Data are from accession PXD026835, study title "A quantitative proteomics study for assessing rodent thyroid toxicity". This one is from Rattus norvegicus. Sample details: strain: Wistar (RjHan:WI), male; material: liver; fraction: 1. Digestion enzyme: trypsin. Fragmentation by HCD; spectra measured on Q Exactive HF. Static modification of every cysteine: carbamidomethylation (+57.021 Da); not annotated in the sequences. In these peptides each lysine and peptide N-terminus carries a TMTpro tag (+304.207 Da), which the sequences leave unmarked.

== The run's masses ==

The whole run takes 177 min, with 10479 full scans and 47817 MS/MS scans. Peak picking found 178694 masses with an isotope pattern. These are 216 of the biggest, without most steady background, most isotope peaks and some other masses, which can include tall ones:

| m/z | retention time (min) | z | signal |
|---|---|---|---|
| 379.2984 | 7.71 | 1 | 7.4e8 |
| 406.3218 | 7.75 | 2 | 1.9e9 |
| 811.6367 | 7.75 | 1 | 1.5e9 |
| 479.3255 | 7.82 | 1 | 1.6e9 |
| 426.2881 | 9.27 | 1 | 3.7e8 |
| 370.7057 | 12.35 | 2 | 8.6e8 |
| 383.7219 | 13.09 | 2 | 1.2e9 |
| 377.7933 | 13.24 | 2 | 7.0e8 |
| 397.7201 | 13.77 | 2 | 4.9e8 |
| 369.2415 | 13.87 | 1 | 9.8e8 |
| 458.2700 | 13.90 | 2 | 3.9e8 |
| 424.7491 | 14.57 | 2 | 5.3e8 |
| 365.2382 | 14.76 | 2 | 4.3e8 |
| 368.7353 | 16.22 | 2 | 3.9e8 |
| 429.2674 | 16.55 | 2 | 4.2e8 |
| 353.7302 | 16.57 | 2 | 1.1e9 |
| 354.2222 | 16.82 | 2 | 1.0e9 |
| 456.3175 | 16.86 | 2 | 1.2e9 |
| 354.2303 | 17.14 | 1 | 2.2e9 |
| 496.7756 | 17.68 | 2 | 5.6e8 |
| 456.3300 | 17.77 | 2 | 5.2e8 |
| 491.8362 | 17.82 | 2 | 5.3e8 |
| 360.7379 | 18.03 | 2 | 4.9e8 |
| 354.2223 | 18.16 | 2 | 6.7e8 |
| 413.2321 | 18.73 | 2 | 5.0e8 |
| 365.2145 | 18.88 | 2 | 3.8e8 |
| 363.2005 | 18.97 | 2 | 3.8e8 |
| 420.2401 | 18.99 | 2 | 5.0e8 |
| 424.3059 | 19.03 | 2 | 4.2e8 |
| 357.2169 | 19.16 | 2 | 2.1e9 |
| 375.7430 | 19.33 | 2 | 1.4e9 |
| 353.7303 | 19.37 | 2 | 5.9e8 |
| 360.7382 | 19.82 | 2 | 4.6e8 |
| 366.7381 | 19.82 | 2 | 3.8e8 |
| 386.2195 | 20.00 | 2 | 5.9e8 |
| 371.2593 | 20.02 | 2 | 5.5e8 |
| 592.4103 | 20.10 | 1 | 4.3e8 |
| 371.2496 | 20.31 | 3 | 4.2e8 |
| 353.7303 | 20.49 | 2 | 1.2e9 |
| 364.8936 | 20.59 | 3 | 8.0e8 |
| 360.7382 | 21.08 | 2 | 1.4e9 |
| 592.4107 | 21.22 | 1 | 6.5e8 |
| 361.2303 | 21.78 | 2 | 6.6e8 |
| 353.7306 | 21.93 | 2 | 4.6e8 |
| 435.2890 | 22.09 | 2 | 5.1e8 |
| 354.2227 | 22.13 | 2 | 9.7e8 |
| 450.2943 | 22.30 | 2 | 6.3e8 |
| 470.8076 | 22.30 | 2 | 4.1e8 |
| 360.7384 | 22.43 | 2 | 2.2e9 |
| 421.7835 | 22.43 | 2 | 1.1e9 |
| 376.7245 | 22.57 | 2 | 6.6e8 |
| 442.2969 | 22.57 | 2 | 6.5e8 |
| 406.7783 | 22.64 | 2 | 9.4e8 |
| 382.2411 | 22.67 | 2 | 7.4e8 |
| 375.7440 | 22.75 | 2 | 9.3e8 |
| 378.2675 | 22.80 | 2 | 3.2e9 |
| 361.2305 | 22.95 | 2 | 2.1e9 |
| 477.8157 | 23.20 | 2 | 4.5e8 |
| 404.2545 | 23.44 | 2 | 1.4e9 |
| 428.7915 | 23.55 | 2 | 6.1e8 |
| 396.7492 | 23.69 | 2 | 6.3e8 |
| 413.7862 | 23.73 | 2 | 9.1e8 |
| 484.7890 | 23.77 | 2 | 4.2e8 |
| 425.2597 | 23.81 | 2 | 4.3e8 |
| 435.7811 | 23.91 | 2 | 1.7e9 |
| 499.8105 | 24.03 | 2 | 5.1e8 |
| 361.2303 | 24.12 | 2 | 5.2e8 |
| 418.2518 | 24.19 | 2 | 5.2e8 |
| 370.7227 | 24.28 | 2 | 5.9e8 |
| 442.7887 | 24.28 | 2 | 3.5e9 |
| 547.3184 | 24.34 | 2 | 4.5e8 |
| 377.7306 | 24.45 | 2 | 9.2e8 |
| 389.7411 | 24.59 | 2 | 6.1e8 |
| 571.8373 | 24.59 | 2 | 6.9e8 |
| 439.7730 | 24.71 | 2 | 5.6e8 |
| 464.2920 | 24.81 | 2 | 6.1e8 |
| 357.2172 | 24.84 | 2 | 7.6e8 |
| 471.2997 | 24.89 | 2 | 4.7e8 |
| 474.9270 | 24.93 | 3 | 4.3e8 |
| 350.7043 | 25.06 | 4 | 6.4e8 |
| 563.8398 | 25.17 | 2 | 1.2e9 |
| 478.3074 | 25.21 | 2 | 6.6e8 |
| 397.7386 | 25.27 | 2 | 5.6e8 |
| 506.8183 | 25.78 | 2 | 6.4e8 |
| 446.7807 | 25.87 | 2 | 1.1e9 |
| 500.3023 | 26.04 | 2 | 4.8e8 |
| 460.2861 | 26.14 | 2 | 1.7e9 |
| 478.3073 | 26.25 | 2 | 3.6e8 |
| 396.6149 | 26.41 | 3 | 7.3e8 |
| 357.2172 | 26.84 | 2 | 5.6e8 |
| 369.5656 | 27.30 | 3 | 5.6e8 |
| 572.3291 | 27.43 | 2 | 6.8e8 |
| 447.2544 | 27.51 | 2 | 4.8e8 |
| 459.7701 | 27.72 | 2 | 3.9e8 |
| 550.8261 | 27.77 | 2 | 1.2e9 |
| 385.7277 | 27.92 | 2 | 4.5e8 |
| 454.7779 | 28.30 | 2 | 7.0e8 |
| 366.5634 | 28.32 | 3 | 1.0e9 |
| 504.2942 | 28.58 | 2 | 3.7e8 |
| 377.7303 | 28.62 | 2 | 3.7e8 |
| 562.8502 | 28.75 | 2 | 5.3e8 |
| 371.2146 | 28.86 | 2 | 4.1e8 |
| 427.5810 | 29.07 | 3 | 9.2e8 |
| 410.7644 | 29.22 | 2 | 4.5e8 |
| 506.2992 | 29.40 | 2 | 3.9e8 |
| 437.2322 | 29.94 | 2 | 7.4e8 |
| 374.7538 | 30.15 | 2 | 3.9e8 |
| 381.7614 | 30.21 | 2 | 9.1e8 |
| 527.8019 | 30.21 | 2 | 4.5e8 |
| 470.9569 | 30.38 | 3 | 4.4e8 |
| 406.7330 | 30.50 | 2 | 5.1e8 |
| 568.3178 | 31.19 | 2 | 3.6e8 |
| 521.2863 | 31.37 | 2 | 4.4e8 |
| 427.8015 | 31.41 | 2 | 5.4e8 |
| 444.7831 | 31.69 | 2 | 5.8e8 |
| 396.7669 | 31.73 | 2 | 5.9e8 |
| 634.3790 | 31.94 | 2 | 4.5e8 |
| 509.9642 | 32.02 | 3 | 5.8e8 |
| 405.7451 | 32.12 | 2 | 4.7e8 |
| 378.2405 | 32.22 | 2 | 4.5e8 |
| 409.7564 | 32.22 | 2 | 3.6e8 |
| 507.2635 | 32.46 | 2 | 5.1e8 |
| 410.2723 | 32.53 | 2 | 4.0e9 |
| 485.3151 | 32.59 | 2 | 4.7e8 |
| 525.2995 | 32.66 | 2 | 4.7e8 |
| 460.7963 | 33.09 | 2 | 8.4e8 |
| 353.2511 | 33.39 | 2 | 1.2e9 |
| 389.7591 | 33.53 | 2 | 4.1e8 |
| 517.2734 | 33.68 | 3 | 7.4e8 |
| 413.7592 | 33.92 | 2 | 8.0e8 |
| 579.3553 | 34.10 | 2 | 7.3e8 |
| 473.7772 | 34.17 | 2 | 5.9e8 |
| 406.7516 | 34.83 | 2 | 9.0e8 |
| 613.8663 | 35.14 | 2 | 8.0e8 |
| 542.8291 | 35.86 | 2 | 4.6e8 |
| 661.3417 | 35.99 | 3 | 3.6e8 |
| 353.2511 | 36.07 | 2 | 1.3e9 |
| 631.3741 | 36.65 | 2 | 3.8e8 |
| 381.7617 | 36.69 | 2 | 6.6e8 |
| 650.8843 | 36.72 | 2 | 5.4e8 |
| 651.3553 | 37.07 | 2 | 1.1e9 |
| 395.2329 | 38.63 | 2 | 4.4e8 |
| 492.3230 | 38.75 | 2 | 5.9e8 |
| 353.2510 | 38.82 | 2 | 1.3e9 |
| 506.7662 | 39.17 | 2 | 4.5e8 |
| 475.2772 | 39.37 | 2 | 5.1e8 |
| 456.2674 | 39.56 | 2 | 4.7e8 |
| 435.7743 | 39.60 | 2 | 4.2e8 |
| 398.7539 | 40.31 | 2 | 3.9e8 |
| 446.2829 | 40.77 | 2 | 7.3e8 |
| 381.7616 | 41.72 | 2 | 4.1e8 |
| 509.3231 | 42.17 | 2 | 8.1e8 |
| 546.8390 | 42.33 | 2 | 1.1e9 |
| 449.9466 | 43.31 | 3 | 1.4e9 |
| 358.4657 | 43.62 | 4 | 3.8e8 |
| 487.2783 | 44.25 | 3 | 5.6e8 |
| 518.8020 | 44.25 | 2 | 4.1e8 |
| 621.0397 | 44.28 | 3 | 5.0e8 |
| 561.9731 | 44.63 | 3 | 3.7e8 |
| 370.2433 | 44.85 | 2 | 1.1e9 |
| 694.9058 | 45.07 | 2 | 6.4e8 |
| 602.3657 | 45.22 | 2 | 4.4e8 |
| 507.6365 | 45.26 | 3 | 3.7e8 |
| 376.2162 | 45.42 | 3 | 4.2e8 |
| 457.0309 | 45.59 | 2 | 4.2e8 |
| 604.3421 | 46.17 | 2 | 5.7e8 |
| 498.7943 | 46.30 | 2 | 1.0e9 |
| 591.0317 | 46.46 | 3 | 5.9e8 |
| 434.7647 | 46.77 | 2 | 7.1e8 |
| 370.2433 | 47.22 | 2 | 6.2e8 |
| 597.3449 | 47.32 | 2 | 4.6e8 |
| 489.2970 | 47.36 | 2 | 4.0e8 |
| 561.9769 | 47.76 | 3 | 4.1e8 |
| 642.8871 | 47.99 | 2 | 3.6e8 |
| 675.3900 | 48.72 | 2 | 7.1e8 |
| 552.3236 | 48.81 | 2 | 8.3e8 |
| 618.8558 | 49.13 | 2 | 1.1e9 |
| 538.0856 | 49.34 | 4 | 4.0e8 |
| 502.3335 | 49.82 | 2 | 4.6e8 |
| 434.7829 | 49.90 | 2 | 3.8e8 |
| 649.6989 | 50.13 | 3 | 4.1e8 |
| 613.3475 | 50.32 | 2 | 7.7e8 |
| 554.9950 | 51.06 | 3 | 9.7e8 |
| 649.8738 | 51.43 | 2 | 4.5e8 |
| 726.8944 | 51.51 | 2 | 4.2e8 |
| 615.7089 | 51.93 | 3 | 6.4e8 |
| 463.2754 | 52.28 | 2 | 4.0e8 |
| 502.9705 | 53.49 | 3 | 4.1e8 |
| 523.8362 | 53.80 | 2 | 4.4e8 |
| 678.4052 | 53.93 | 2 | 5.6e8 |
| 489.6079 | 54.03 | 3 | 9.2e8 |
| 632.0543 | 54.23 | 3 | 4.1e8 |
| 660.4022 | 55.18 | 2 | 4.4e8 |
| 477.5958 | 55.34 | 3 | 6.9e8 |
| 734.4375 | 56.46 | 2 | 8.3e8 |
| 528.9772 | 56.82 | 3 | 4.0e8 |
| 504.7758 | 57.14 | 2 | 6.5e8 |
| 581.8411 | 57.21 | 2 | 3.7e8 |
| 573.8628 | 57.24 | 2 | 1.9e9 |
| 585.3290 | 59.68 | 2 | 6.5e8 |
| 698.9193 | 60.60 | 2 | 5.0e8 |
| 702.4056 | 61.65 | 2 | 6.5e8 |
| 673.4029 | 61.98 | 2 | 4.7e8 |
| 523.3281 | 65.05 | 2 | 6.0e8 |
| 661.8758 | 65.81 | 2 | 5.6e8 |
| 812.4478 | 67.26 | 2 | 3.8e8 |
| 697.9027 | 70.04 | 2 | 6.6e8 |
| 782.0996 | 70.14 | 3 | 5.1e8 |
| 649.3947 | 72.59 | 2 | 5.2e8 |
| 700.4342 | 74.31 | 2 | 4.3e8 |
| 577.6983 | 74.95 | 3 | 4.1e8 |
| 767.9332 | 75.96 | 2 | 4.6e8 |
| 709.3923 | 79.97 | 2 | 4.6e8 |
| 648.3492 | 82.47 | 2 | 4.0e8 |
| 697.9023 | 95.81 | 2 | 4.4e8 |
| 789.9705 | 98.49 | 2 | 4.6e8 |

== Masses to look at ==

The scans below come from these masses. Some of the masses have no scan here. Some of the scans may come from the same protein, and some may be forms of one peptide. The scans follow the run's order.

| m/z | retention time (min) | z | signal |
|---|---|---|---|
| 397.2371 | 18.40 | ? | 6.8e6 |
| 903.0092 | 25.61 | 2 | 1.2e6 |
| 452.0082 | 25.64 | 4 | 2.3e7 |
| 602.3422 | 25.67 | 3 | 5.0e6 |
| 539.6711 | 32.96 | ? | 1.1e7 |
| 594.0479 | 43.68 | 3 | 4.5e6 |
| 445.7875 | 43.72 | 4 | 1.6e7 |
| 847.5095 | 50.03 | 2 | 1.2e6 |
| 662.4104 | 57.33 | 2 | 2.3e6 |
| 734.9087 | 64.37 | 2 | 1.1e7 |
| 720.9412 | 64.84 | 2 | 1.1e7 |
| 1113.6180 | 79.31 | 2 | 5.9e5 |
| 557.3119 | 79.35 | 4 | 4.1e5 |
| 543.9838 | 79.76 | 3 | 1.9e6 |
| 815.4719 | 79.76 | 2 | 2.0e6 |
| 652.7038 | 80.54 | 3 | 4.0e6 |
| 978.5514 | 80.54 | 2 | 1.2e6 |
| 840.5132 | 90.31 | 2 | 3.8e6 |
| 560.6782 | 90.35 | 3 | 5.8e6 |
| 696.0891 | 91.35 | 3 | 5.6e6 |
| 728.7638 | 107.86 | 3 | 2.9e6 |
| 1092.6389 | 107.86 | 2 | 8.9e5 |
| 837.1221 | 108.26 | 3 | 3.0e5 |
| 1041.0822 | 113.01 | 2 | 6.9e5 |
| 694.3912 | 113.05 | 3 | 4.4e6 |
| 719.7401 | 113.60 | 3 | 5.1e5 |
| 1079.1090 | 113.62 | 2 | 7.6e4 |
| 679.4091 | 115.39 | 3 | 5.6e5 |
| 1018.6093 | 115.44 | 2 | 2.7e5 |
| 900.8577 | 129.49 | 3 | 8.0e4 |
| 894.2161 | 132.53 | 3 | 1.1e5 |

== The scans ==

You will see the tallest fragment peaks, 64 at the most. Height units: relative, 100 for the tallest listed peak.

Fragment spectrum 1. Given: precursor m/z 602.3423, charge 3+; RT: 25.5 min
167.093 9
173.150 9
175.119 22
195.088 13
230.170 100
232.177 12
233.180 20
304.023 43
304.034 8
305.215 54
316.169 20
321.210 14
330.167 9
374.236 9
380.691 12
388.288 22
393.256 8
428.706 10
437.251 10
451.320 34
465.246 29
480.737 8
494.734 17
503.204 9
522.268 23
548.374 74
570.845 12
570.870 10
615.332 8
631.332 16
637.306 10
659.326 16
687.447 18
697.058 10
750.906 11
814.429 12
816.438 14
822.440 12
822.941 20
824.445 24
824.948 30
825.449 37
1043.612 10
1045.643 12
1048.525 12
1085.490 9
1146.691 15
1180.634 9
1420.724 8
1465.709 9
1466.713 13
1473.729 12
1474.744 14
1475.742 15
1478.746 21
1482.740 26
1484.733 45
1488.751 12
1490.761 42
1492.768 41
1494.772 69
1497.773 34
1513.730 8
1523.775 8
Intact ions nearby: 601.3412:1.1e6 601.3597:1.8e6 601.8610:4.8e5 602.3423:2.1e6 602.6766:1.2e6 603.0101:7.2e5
Peptide call: CGHTNNLRPK
Reliability: confident, 99%
Alternatives: none
Protein: Ubiquitin-ribosomal protein eL40 fusion protein (Uba52, P62986)
Assigned peaks:
y2 548.374
tag ion 305.215
y1 451.320
b1 465.246
b2 522.268
y3-NH3 687.447
b6^2+ 494.734
b3 659.326
a3 631.332
y7 1146.691
b4^2+ 380.691
y6 1045.643
b5-H2O^2+ 428.706
a1 437.251
b3^2+ 330.167

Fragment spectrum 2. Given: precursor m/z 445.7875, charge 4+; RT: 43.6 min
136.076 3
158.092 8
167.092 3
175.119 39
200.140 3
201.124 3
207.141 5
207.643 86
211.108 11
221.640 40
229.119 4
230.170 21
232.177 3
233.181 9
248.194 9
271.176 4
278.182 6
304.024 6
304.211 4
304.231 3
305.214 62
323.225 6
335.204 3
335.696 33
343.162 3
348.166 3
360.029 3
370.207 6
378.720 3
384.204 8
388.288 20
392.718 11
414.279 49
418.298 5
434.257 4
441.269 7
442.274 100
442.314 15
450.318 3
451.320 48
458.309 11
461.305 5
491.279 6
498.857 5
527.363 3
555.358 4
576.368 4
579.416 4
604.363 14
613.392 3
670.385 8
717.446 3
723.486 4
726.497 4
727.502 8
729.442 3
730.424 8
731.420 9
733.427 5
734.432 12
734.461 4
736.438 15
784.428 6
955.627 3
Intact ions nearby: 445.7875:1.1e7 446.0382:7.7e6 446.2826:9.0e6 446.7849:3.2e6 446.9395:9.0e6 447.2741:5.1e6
Peptide call: HLNDLKK
Reliability: confident, 99%
Alternatives: none
Protein: Myomegalin (Pde4dip, Q9WUJ3)
Assigned peaks:
b1 442.274
tag ion 305.214
a1 414.279
y1 451.320
b1^2+ 221.640
y2^2+ 442.314
b4^2+ 392.718
b4-NH3^2+ 384.204
b2^2+ 278.182
b4 784.428
y3^2+ 498.857
b2 555.358
int(LND) 343.162
y5^2+ 613.392
b3^2+ 335.204
a2 527.363

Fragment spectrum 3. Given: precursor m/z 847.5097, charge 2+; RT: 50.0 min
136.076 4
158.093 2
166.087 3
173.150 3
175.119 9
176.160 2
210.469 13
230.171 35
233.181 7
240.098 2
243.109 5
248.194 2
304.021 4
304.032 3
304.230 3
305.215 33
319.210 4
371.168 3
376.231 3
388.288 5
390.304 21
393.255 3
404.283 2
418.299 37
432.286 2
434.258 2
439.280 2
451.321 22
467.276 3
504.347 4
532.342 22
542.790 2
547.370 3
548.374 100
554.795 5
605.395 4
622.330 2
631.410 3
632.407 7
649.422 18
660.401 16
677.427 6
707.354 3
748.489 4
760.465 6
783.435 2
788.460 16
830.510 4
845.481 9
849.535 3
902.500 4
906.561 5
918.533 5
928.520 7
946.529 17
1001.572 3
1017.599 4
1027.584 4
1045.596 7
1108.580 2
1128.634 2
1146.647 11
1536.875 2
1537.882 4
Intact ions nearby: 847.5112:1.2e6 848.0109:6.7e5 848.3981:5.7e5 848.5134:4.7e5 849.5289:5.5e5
Peptide call: LNQQGTVTPK
Reliability: confident, 99%
Alternatives: none
Protein: a variant or close relative of SEC14-like protein 2 (Sec14l2, Q99MS0)
Assigned peaks:
y2 548.374
b1 418.299
tag ion 305.215
y1 451.321
b2 532.342
a1 390.304
y3 649.422
b6 946.529
b4 788.460
b3 660.401
b8 1146.647
b5 845.481
a3 632.407
b6-H2O 928.520
b7 1045.596
a4 760.465
int(NQ) 243.109
y6 906.561
a6 918.533
b7-H2O 1027.584
y7-NH3 1017.599
y4 748.489
a2 504.347
int(NQQ) 371.168
y3-H2O 631.410
y5 849.535
b8-H2O 1128.634

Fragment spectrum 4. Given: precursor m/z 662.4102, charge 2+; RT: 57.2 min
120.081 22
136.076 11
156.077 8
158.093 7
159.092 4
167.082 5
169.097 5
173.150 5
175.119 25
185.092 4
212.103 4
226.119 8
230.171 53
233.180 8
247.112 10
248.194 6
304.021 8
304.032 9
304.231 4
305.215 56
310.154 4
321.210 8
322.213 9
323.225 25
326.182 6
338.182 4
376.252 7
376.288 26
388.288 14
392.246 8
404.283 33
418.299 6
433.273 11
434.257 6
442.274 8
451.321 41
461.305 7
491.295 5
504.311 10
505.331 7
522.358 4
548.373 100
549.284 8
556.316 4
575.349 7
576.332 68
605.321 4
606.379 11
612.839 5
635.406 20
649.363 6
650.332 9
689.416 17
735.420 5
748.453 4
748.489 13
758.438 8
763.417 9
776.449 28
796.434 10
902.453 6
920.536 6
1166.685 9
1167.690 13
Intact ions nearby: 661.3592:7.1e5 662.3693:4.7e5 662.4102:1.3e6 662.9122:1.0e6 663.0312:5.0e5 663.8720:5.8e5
Peptide call: VGDLSPK
Reliability: confident, 99%
Alternatives: none
Protein: SEC14-like protein 2 (Sec14l2, Q99MS0) (or a close relative)
Assigned peaks:
y2 548.373
b3 576.332
tag ion 305.215
y1 451.321
b1 404.283
b5 776.449
a1 376.288
y3 635.406
b4 689.416
y4 748.489
b5-H2O 758.438
b2 461.305
y6 920.536
int(SP-H2O) 167.082
a5 748.453
int(SP) 185.092

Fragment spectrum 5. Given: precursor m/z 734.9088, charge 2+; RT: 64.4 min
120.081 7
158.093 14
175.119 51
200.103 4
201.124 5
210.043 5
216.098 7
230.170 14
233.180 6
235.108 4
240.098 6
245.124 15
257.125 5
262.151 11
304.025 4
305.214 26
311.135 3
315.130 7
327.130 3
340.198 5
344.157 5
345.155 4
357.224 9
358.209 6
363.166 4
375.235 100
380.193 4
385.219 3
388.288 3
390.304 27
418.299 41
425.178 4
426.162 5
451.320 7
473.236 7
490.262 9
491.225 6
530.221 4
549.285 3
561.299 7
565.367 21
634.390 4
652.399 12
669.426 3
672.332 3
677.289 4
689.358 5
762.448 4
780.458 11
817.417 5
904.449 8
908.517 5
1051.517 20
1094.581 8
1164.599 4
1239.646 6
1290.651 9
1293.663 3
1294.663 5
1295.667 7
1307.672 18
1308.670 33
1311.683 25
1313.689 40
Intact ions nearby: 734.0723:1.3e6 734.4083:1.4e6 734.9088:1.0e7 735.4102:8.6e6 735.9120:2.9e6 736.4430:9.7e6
Peptide call: IFSQQADLSR
Reliability: confident, 99%
Alternatives: none
Protein: Serine protease inhibitor A3K (Serpina3k, P05545)
Assigned peaks:
y3 375.235
y1 175.119
b1 418.299
a1 390.304
tag ion 305.214
b2 565.367
y9 1051.517
y2-NH3 245.124
y1-NH3 158.093
b3 652.399
y2 262.151
b4 780.458
y3-H2O 357.224
y4 490.262
y8 904.449
b7 1094.581
int(QAD) 315.130
y5 561.299
int(SQ) 216.098
y4-NH3 473.236
immonium F 120.081
y3-NH3 358.209
int(FSQQ) 491.225
y6 689.358
int(QQ) 257.125
int(LS) 201.124
b5 908.517
y7 817.417
int(SQQ) 344.157
int(FSQ-H2O) 345.155
b3-H2O 634.390
b4-H2O 762.448
int(FSQ) 363.166
int(FS) 235.108
int(QA) 200.103
y6-NH3 672.332

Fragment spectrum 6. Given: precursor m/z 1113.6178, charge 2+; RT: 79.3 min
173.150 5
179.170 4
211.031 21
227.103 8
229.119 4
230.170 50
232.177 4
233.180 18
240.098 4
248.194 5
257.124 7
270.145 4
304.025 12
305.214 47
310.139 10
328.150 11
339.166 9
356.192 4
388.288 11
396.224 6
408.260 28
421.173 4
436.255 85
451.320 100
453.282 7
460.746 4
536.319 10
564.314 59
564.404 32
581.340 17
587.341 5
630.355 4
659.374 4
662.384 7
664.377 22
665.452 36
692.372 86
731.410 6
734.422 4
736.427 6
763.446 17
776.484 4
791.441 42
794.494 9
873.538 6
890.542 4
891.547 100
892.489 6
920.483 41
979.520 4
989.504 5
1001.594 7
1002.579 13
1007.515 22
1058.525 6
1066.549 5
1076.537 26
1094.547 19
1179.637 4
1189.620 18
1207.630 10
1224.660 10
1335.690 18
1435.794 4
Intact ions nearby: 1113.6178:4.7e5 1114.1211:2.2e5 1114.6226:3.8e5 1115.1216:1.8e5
Peptide call: MQQVESSLQPETLK
Reliability: confident, 99%
Alternatives: none
Protein: Serine protease inhibitor A3K (Serpina3k, P05545) (or a close relative)
Assigned peaks:
y1 451.320
y5 891.547
b3 692.372
b1 436.255
b2 564.314
tag ion 305.214
b4 791.441
b5 920.483
y3 665.452
y2 564.404
a1 408.260
b7-H2O 1076.537
a3 664.377
b6 1007.515
b7 1094.547
b9 1335.690
b8-H2O 1189.620
a4 763.446
y6-NH3 1002.579
int(PET) 328.150
a2 536.319
int(PET-H2O) 310.139
b8 1207.630
y4 794.494
int(PE) 227.103
y6-H2O 1001.594
int(QQ) 257.124
a5 892.489
y5-H2O 873.538
b6-H2O 989.504
a7 1066.549
a8 1179.637
a6 979.520
int(QQV) 356.192
y4-H2O 776.484
y10 1435.794
int(VE) 229.119

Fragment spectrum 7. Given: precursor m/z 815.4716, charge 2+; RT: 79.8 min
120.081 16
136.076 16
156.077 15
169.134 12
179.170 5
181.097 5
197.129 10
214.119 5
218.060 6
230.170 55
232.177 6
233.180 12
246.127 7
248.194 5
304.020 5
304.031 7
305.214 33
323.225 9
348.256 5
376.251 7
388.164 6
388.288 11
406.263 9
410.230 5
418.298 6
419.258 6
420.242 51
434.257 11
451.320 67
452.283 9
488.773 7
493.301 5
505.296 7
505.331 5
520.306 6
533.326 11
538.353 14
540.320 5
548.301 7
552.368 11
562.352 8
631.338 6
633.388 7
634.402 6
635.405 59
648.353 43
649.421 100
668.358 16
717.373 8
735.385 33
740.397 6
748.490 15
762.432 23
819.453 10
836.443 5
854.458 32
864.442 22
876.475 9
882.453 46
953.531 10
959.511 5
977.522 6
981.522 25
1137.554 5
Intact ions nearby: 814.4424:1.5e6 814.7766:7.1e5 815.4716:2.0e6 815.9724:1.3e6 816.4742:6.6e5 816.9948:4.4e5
Peptide call: DIDSFVPTK
Reliability: confident, 99%
Alternatives: none
Protein: Dihydrolipoyllysine-residue acetyltransferase component of pyruvate dehydrogenase complex, mitochondrial (Dlat, P08461)
Assigned peaks:
y3 649.421
y1 451.320
b1 420.242
b5 882.453
b3 648.353
tag ion 305.214
b4 735.385
a5 854.458
b6 981.522
b5-H2O 864.442
immonium F 120.081
y4 748.490
int(VP-CO) 169.134
y2 552.368
b2 533.326
int(VP) 197.129
a6 953.531
b4-H2O 717.373
a2 505.331

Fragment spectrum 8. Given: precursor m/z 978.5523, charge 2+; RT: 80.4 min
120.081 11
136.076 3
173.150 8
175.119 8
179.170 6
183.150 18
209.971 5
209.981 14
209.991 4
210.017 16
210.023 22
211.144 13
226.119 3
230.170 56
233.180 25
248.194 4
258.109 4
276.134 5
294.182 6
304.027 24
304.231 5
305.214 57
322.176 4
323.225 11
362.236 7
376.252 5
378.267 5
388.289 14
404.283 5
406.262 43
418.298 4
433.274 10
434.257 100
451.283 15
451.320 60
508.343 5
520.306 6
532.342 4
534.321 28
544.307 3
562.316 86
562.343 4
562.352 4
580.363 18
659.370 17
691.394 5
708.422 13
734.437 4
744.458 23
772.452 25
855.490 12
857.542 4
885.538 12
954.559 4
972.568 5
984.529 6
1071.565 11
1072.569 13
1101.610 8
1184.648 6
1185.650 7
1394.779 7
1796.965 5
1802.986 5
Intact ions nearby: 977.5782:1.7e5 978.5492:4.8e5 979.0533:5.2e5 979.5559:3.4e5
Peptide call: EQPILSEFQEK
Reliability: confident, 99%
Alternatives: none
Protein: Serine protease inhibitor A3K (Serpina3k, P05545) (or a close relative)
Assigned peaks:
b1 434.257
b2 562.316
y1 451.320
tag ion 305.214
a1 406.262
a2 534.321
b4 772.452
a4 744.458
y2 580.363
int(PI-CO) 183.150
b3 659.370
y6 iso1 1072.569
y3 708.422
int(PI) 211.144
y4 855.490
b5 885.538
y6 1071.565
immonium F 120.081
b7 1101.610
y7 iso1 1185.650
y9 1394.779
y7 1184.648
y5 984.529
y3-NH3 691.394
int(FQ) 276.134
b6 972.568
b6-H2O 954.559
a5 857.542
int(QE) 258.109
y2-H2O 562.352
b2-H2O 544.307
int(QP) 226.119

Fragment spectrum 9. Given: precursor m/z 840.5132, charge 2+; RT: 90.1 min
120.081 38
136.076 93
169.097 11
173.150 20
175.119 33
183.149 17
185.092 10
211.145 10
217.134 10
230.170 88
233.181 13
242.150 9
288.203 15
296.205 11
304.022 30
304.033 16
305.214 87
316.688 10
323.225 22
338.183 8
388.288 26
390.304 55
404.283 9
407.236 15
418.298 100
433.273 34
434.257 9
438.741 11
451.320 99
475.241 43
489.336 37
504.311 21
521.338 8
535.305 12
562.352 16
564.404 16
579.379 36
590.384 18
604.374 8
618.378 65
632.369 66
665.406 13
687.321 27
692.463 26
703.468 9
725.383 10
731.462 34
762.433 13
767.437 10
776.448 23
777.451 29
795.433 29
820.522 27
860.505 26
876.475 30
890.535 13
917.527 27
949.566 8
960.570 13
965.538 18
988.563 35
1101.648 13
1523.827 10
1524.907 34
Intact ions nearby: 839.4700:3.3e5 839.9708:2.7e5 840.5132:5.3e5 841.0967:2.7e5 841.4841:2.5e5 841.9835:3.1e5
Peptide call: LAELEGALQK
Reliability: confident, 99%
Alternatives: none
Assigned peaks:
b1 418.298
y1 451.320
tag ion 305.214
b3 618.378
a1 390.304
b2 489.336
y2 579.379
b7 988.563
b4 731.462
y5 820.522
b6 917.527
y3 692.463
b5 860.505
a3 590.384
y2-NH3 562.352
a7 960.570
b8 1101.648
int(GAL) 242.150
a4 703.468
y6 949.566

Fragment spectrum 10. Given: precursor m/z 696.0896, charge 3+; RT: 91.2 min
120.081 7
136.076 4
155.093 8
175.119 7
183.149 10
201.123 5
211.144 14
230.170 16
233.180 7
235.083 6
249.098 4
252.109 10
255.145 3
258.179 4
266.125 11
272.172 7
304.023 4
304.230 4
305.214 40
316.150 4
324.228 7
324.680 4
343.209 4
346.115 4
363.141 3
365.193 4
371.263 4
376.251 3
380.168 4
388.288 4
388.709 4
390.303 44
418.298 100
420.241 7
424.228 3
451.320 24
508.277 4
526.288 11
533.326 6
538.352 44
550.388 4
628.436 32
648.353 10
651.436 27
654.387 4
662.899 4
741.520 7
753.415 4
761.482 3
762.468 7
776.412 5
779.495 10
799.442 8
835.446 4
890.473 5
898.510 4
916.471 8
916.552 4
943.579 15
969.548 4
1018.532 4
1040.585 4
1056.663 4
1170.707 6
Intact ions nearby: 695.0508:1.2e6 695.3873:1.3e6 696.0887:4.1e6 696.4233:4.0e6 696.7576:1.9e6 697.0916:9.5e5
Peptide call: IPLLSDLNHQISK
Reliability: confident, 99%
Alternatives: none
Protein: Peroxiredoxin-4 (Prdx4, Q9Z0V5)
Assigned peaks:
b1 418.298
y2 538.352
a1 390.303
tag ion 305.214
b3 628.436
y3 651.436
y1 451.320
b6 943.579
int(PL) 211.144
int(PLLSD) 526.288
int(HQ) 266.125
y4 779.495
int(NH) 252.109
int(PL-CO) 183.149
b4 741.520
int(PLL) 324.228
y4-NH3 762.468
b8 1170.707
int(LS) 201.123
int(LSD) 316.150
b9^2+ 654.387
y5 916.552
b7 1056.663
int(LNH) 365.193
int(NHQ) 380.168
y4-H2O 761.482

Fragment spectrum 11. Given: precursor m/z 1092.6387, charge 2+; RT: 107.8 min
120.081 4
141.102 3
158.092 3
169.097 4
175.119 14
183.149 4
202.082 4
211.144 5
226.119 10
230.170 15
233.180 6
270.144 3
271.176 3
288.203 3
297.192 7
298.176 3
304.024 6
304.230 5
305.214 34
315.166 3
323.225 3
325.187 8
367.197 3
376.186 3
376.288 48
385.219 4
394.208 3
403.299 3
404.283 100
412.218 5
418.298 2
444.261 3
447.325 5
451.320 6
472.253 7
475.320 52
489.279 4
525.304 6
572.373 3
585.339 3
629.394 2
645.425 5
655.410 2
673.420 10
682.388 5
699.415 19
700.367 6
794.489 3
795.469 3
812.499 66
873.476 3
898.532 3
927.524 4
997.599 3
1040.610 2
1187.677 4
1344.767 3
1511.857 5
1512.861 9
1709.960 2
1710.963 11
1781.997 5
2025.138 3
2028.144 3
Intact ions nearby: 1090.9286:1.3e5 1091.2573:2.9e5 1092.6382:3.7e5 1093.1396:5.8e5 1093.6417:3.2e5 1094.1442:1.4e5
Peptide call: VAPTPAGVFIDIPISNIR
Reliability: confident, 99%
Alternatives: none
Protein: Dihydrolipoyllysine-residue acetyltransferase component of pyruvate dehydrogenase complex, mitochondrial (Dlat, P08461)
Assigned peaks:
b1 404.283
y7 812.499
b2 475.320
a1 376.288
tag ion 305.214
y6 699.415
y1 175.119
b4 673.420
int(PAG) 226.119
int(PAGV) 325.187
y4-NH3 472.253
int(PISNI) 525.304
int(IP) 211.144
a2 447.325
int(PISN) 412.218
a4 645.425
y14 1511.857
y6-NH3 682.388
y10 1187.677
y4 489.279
y3-NH3 385.219
int(IP-CO) 183.149
y8 927.524
int(AP) 169.097
immonium F 120.081
int(SN) 202.082
y2 288.203
int(FID) 376.186
y7-H2O 794.489
int(AP-CO) 141.102
y7-NH3 795.469
int(PIS) 298.176
int(ISN) 315.166
y2-NH3 271.176
b7 898.532
int(APT) 270.144
y1-NH3 158.092
b3 572.373
int(APTP) 367.197
b8 997.599
y5-NH3 585.339
y16 1709.960
y9 1040.610
b4-H2O 655.410

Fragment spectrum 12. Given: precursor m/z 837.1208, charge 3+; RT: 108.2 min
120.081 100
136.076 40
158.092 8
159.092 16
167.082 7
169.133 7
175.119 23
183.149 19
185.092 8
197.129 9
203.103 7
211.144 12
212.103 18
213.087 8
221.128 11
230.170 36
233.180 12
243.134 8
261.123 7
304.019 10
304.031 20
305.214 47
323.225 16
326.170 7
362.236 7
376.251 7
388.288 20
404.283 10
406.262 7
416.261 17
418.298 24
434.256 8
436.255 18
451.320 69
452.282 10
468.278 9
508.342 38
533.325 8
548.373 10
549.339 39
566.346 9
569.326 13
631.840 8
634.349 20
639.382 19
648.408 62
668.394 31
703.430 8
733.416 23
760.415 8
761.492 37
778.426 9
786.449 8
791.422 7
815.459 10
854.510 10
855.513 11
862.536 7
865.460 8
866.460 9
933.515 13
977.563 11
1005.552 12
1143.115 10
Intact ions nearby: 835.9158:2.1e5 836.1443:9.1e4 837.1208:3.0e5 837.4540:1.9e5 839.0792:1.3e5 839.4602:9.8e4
Peptide call: MLVITDNNGQSVFFMGK
Reliability: confident, 99%
Alternatives: none
Protein: Serine protease inhibitor A3K (Serpina3k, P05545)
Assigned peaks:
immonium F 120.081
y1 451.320
b3 648.408
tag ion 305.214
b2 549.339
y2 508.342
b4 761.492
y3 639.382
b1 436.255
y5 933.515
b6 977.563
y4 786.449
b5 862.536

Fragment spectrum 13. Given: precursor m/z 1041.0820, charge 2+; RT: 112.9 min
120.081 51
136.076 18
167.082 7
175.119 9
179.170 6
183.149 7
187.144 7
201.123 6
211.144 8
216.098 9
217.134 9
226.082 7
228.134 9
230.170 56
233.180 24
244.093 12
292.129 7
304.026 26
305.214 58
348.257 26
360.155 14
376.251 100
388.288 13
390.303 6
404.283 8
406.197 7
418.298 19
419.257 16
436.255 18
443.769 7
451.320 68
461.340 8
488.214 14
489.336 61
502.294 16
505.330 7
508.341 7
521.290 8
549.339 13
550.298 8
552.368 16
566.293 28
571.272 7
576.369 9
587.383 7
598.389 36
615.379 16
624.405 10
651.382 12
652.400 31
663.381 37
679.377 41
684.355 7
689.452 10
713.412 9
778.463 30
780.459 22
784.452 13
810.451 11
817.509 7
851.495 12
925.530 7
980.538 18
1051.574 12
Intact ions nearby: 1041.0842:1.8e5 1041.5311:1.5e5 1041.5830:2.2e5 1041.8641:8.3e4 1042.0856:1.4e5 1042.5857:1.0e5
Peptide call: ALYQAEAFVADFK
Reliability: confident, 99%
Alternatives: none
Protein: Serine protease inhibitor A3K (Serpina3k, P05545)
Assigned peaks:
b1 376.251
y1 451.320
b2 489.336
tag ion 305.214
immonium F 120.081
y2 598.389
b3 652.400
a1 348.257
b4 780.459
b6 980.538
immonium Y 136.076
y4 784.452
b7 1051.574
b5 851.495
a3 624.405
y3 713.412
a2 461.340
int(YQ) 292.129

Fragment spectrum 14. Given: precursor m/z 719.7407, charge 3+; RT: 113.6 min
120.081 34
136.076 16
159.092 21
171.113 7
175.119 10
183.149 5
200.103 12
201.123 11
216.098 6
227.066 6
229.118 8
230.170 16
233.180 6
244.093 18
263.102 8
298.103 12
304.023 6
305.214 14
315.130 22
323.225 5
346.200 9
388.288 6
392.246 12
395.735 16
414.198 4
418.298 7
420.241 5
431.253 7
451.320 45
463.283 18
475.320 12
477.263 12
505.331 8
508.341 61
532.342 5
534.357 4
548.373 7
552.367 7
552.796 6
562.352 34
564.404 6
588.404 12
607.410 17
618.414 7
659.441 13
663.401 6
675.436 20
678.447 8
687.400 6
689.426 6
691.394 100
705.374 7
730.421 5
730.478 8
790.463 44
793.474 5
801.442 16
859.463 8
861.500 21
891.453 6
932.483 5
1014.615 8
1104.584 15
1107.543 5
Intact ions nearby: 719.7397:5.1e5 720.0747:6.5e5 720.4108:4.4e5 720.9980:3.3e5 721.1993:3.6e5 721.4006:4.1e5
Peptide call: SAVEVAQDIFDAVGK
Reliability: confident, 99%
Alternatives: none
Protein: Dehydrogenase/reductase SDR family member 7B (Dhrs7b, Q5RJY4)
Assigned peaks:
b4 691.394
y2 508.341
y1 451.320
b5 790.463
b3 562.352
immonium F 120.081
int(AQD) 315.130
b6 861.500
b2 463.283
int(QD) 244.093
y3 607.410
b8 1104.584
tag ion 305.214
int(AQ) 200.103
b1 392.246
int(VE-CO) 201.123
y4 678.447
int(VE) 229.118
int(FD) 263.102
int(AV) 171.113
int(QD-CO) 216.098
a4 663.401
y5 793.474
int(VAQD) 414.198
a3 534.357

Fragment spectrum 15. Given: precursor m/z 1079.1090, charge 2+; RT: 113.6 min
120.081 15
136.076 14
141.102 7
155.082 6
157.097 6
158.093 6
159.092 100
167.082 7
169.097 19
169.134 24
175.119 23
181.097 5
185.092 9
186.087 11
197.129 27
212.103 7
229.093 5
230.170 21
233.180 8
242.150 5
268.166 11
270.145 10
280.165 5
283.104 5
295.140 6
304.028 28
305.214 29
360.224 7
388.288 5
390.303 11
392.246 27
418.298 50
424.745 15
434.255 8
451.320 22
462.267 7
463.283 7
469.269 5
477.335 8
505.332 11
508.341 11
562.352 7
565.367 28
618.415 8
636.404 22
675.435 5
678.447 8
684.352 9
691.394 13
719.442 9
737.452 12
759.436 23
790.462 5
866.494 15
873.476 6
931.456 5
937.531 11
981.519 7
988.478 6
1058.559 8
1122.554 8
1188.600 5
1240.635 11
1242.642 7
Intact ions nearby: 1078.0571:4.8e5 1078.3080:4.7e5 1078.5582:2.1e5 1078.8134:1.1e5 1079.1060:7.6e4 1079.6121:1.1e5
The same neutral mass as scan 14, in a different charge state and at about the same time. Shared peaks include scan 14's b1, b2, b3, b4, b5, y1, y2 and y4.
Peptide call: SAVEVAQDIFDAVGK
Reliability: fairly confident, 90%
Alternatives: none
Protein: Dehydrogenase/reductase SDR family member 7B (Dhrs7b, Q5RJY4)
Assigned peaks:
tag ion 305.214
b1 392.246
y1 451.320
immonium F 120.081
b4 691.394
y2 508.341
y4 678.447
b3 562.352
b2 463.283
b5 790.462

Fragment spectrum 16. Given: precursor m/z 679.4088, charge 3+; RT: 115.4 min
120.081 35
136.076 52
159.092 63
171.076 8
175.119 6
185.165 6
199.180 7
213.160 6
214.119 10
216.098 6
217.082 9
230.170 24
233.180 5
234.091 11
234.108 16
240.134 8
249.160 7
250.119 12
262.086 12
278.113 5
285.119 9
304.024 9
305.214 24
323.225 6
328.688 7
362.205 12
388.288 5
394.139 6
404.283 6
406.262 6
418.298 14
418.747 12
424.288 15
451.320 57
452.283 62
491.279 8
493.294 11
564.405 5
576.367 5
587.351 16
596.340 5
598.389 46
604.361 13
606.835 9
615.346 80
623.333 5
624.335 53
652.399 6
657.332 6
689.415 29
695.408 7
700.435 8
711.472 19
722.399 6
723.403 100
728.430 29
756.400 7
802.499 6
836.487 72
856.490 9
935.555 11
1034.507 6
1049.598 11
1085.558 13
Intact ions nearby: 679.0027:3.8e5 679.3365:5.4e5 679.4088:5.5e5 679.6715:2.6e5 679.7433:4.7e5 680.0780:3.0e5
Peptide call: TSMVLVNYLLFK
Reliability: confident, 99%
Alternatives: none
Protein: Serine protease inhibitor A3K (Serpina3k, P05545) (or a close relative)
Assigned peaks:
b4 723.403
b5 836.487
y1 451.320
b3 624.335
immonium Y 136.076
y2 598.389
immonium F 120.081
tag ion 305.214
y3 711.472
int(NY-CO) 250.119
b2 493.294
b6 935.555
b7 1049.598
int(VN) 214.119
a4 695.408
b1 406.262
int(VL) 213.160
int(VL-CO) 185.165
a3 596.340
int(NY) 278.113

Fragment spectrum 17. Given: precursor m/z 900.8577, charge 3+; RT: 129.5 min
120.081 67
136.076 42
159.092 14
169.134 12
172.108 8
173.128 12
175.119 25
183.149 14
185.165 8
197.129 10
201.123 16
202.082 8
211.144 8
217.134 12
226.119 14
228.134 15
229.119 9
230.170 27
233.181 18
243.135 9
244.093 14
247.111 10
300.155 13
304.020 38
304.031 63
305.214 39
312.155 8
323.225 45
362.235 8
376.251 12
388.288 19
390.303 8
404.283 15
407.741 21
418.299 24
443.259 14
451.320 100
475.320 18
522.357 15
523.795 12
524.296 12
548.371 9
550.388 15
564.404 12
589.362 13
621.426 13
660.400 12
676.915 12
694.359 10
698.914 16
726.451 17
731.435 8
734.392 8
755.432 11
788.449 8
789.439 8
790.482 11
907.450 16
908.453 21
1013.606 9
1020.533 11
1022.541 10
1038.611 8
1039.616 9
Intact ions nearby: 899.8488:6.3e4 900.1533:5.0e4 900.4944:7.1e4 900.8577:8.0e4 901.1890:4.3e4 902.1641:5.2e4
Peptide call: unassigned

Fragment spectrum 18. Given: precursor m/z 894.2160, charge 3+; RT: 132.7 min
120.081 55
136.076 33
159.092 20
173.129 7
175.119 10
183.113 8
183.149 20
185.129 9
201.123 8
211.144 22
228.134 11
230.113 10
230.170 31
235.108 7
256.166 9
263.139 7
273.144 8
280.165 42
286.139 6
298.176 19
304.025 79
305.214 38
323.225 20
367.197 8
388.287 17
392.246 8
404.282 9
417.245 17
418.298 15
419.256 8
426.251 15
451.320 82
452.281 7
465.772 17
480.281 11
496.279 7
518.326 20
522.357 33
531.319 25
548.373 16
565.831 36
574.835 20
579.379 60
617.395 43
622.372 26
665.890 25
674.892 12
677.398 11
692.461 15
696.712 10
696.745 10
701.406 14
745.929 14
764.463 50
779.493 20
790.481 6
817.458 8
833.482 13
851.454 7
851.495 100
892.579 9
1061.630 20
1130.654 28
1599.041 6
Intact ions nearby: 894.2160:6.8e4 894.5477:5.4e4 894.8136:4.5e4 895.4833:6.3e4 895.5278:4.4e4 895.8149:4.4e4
Peptide call: NVVFSPLSISAALAILSLGAK with an M+1 precursor
Reliability: confident, 99%
Alternatives: none
Protein: Serine protease inhibitor A3K (Serpina3k, P05545)
Assigned peaks:
b5 851.495
y1 451.320
y3 579.379
immonium F 120.081
b4 764.463
b3 617.395
int(SPL-H2O) 280.165
tag ion 305.214
y2 522.357
b8-H2O 1130.654
int(PL) 211.144
int(PL-CO) 183.149
b2 518.326
b7 1061.630
y5 779.493
int(SPL) 298.176
y4 692.461
b5-H2O 833.482
int(SAA) 230.113
int(AL) 185.129
y6 892.579
int(AAL) 256.166
b1 419.256
int(LS-H2O) 183.113
int(LS) 201.123
int(FS) 235.108
int(LS-CO) 173.129

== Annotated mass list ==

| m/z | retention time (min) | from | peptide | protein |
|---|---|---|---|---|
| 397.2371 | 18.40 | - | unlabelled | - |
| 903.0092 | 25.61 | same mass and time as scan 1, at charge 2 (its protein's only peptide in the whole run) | CGHTNNLRPK | Uba52 (rests on one peptide) |
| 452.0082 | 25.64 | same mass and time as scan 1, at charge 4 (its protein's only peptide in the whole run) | CGHTNNLRPK | Uba52 (rests on one peptide) |
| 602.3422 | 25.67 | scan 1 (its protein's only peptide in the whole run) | CGHTNNLRPK | Uba52 (rests on one peptide) |
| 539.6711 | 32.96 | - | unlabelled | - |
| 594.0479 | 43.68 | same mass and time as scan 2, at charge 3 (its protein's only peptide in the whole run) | HLNDLKK | Pde4dip (rests on one peptide) |
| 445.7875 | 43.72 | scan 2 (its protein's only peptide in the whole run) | HLNDLKK | Pde4dip (rests on one peptide) |
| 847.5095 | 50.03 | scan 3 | LNQQGTVTPK | a variant or close relative of Sec14l2 |
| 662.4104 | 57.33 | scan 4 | VGDLSPK | Sec14l2 (or a close relative) |
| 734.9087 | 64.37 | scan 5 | IFSQQADLSR | Serpina3k |
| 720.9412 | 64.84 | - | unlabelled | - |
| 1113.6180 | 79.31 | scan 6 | MQQVESSLQPETLK | Serpina3k (or a close relative) |
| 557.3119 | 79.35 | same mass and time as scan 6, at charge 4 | MQQVESSLQPETLK | Serpina3k (or a close relative) |
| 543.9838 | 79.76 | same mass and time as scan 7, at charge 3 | DIDSFVPTK | Dlat |
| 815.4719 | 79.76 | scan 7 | DIDSFVPTK | Dlat |
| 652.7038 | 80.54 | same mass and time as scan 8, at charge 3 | EQPILSEFQEK | Serpina3k (or a close relative) |
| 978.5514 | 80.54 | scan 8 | EQPILSEFQEK | Serpina3k (or a close relative) |
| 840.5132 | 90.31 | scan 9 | LAELEGALQK | - |
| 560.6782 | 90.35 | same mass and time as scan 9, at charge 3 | LAELEGALQK | - |
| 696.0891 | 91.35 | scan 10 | IPLLSDLNHQISK | Prdx4 |
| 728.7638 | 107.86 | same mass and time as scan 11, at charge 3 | VAPTPAGVFIDIPISNIR | Dlat |
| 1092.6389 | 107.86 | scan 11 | VAPTPAGVFIDIPISNIR | Dlat |
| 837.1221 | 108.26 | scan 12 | MLVITDNNGQSVFFMGK | Serpina3k |
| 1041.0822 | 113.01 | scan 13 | ALYQAEAFVADFK | Serpina3k |
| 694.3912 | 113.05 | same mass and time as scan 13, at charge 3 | ALYQAEAFVADFK | Serpina3k |
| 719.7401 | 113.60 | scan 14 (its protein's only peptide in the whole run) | SAVEVAQDIFDAVGK | Dhrs7b (rests on one peptide) |
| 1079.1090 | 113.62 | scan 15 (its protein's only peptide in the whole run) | SAVEVAQDIFDAVGK | Dhrs7b (rests on one peptide) |
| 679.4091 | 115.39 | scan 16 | TSMVLVNYLLFK | Serpina3k (or a close relative) |
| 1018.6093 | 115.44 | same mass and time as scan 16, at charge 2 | TSMVLVNYLLFK | Serpina3k (or a close relative) |
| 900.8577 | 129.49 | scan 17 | unlabelled | - |
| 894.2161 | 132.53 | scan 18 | NVVFSPLSISAALAILSLGAK with an M+1 precursor | Serpina3k |

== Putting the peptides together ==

- Scans 3 and 4: 2 peptides of SEC14-like protein 2 (Sec14l2, Q99MS0) or of its close relatives.
- Scans 5, 6, 8, 12, 13, 16 and 18: 7 peptides of Serine protease inhibitor A3K (Serpina3k, P05545). These scans cover residues 68-88, 142-152, 155-167, 199-210, 280-293, 332-341 and 395-411 of its 416 residues. 3 of the peptides could also come from a close relative.
- Scans 7 and 11: 2 peptides of Dihydrolipoyllysine-residue acetyltransferase component of pyruvate dehydrogenase complex, mitochondrial (Dlat, P08461). These scans cover residues 374-382 and 397-414 of its 632 residues.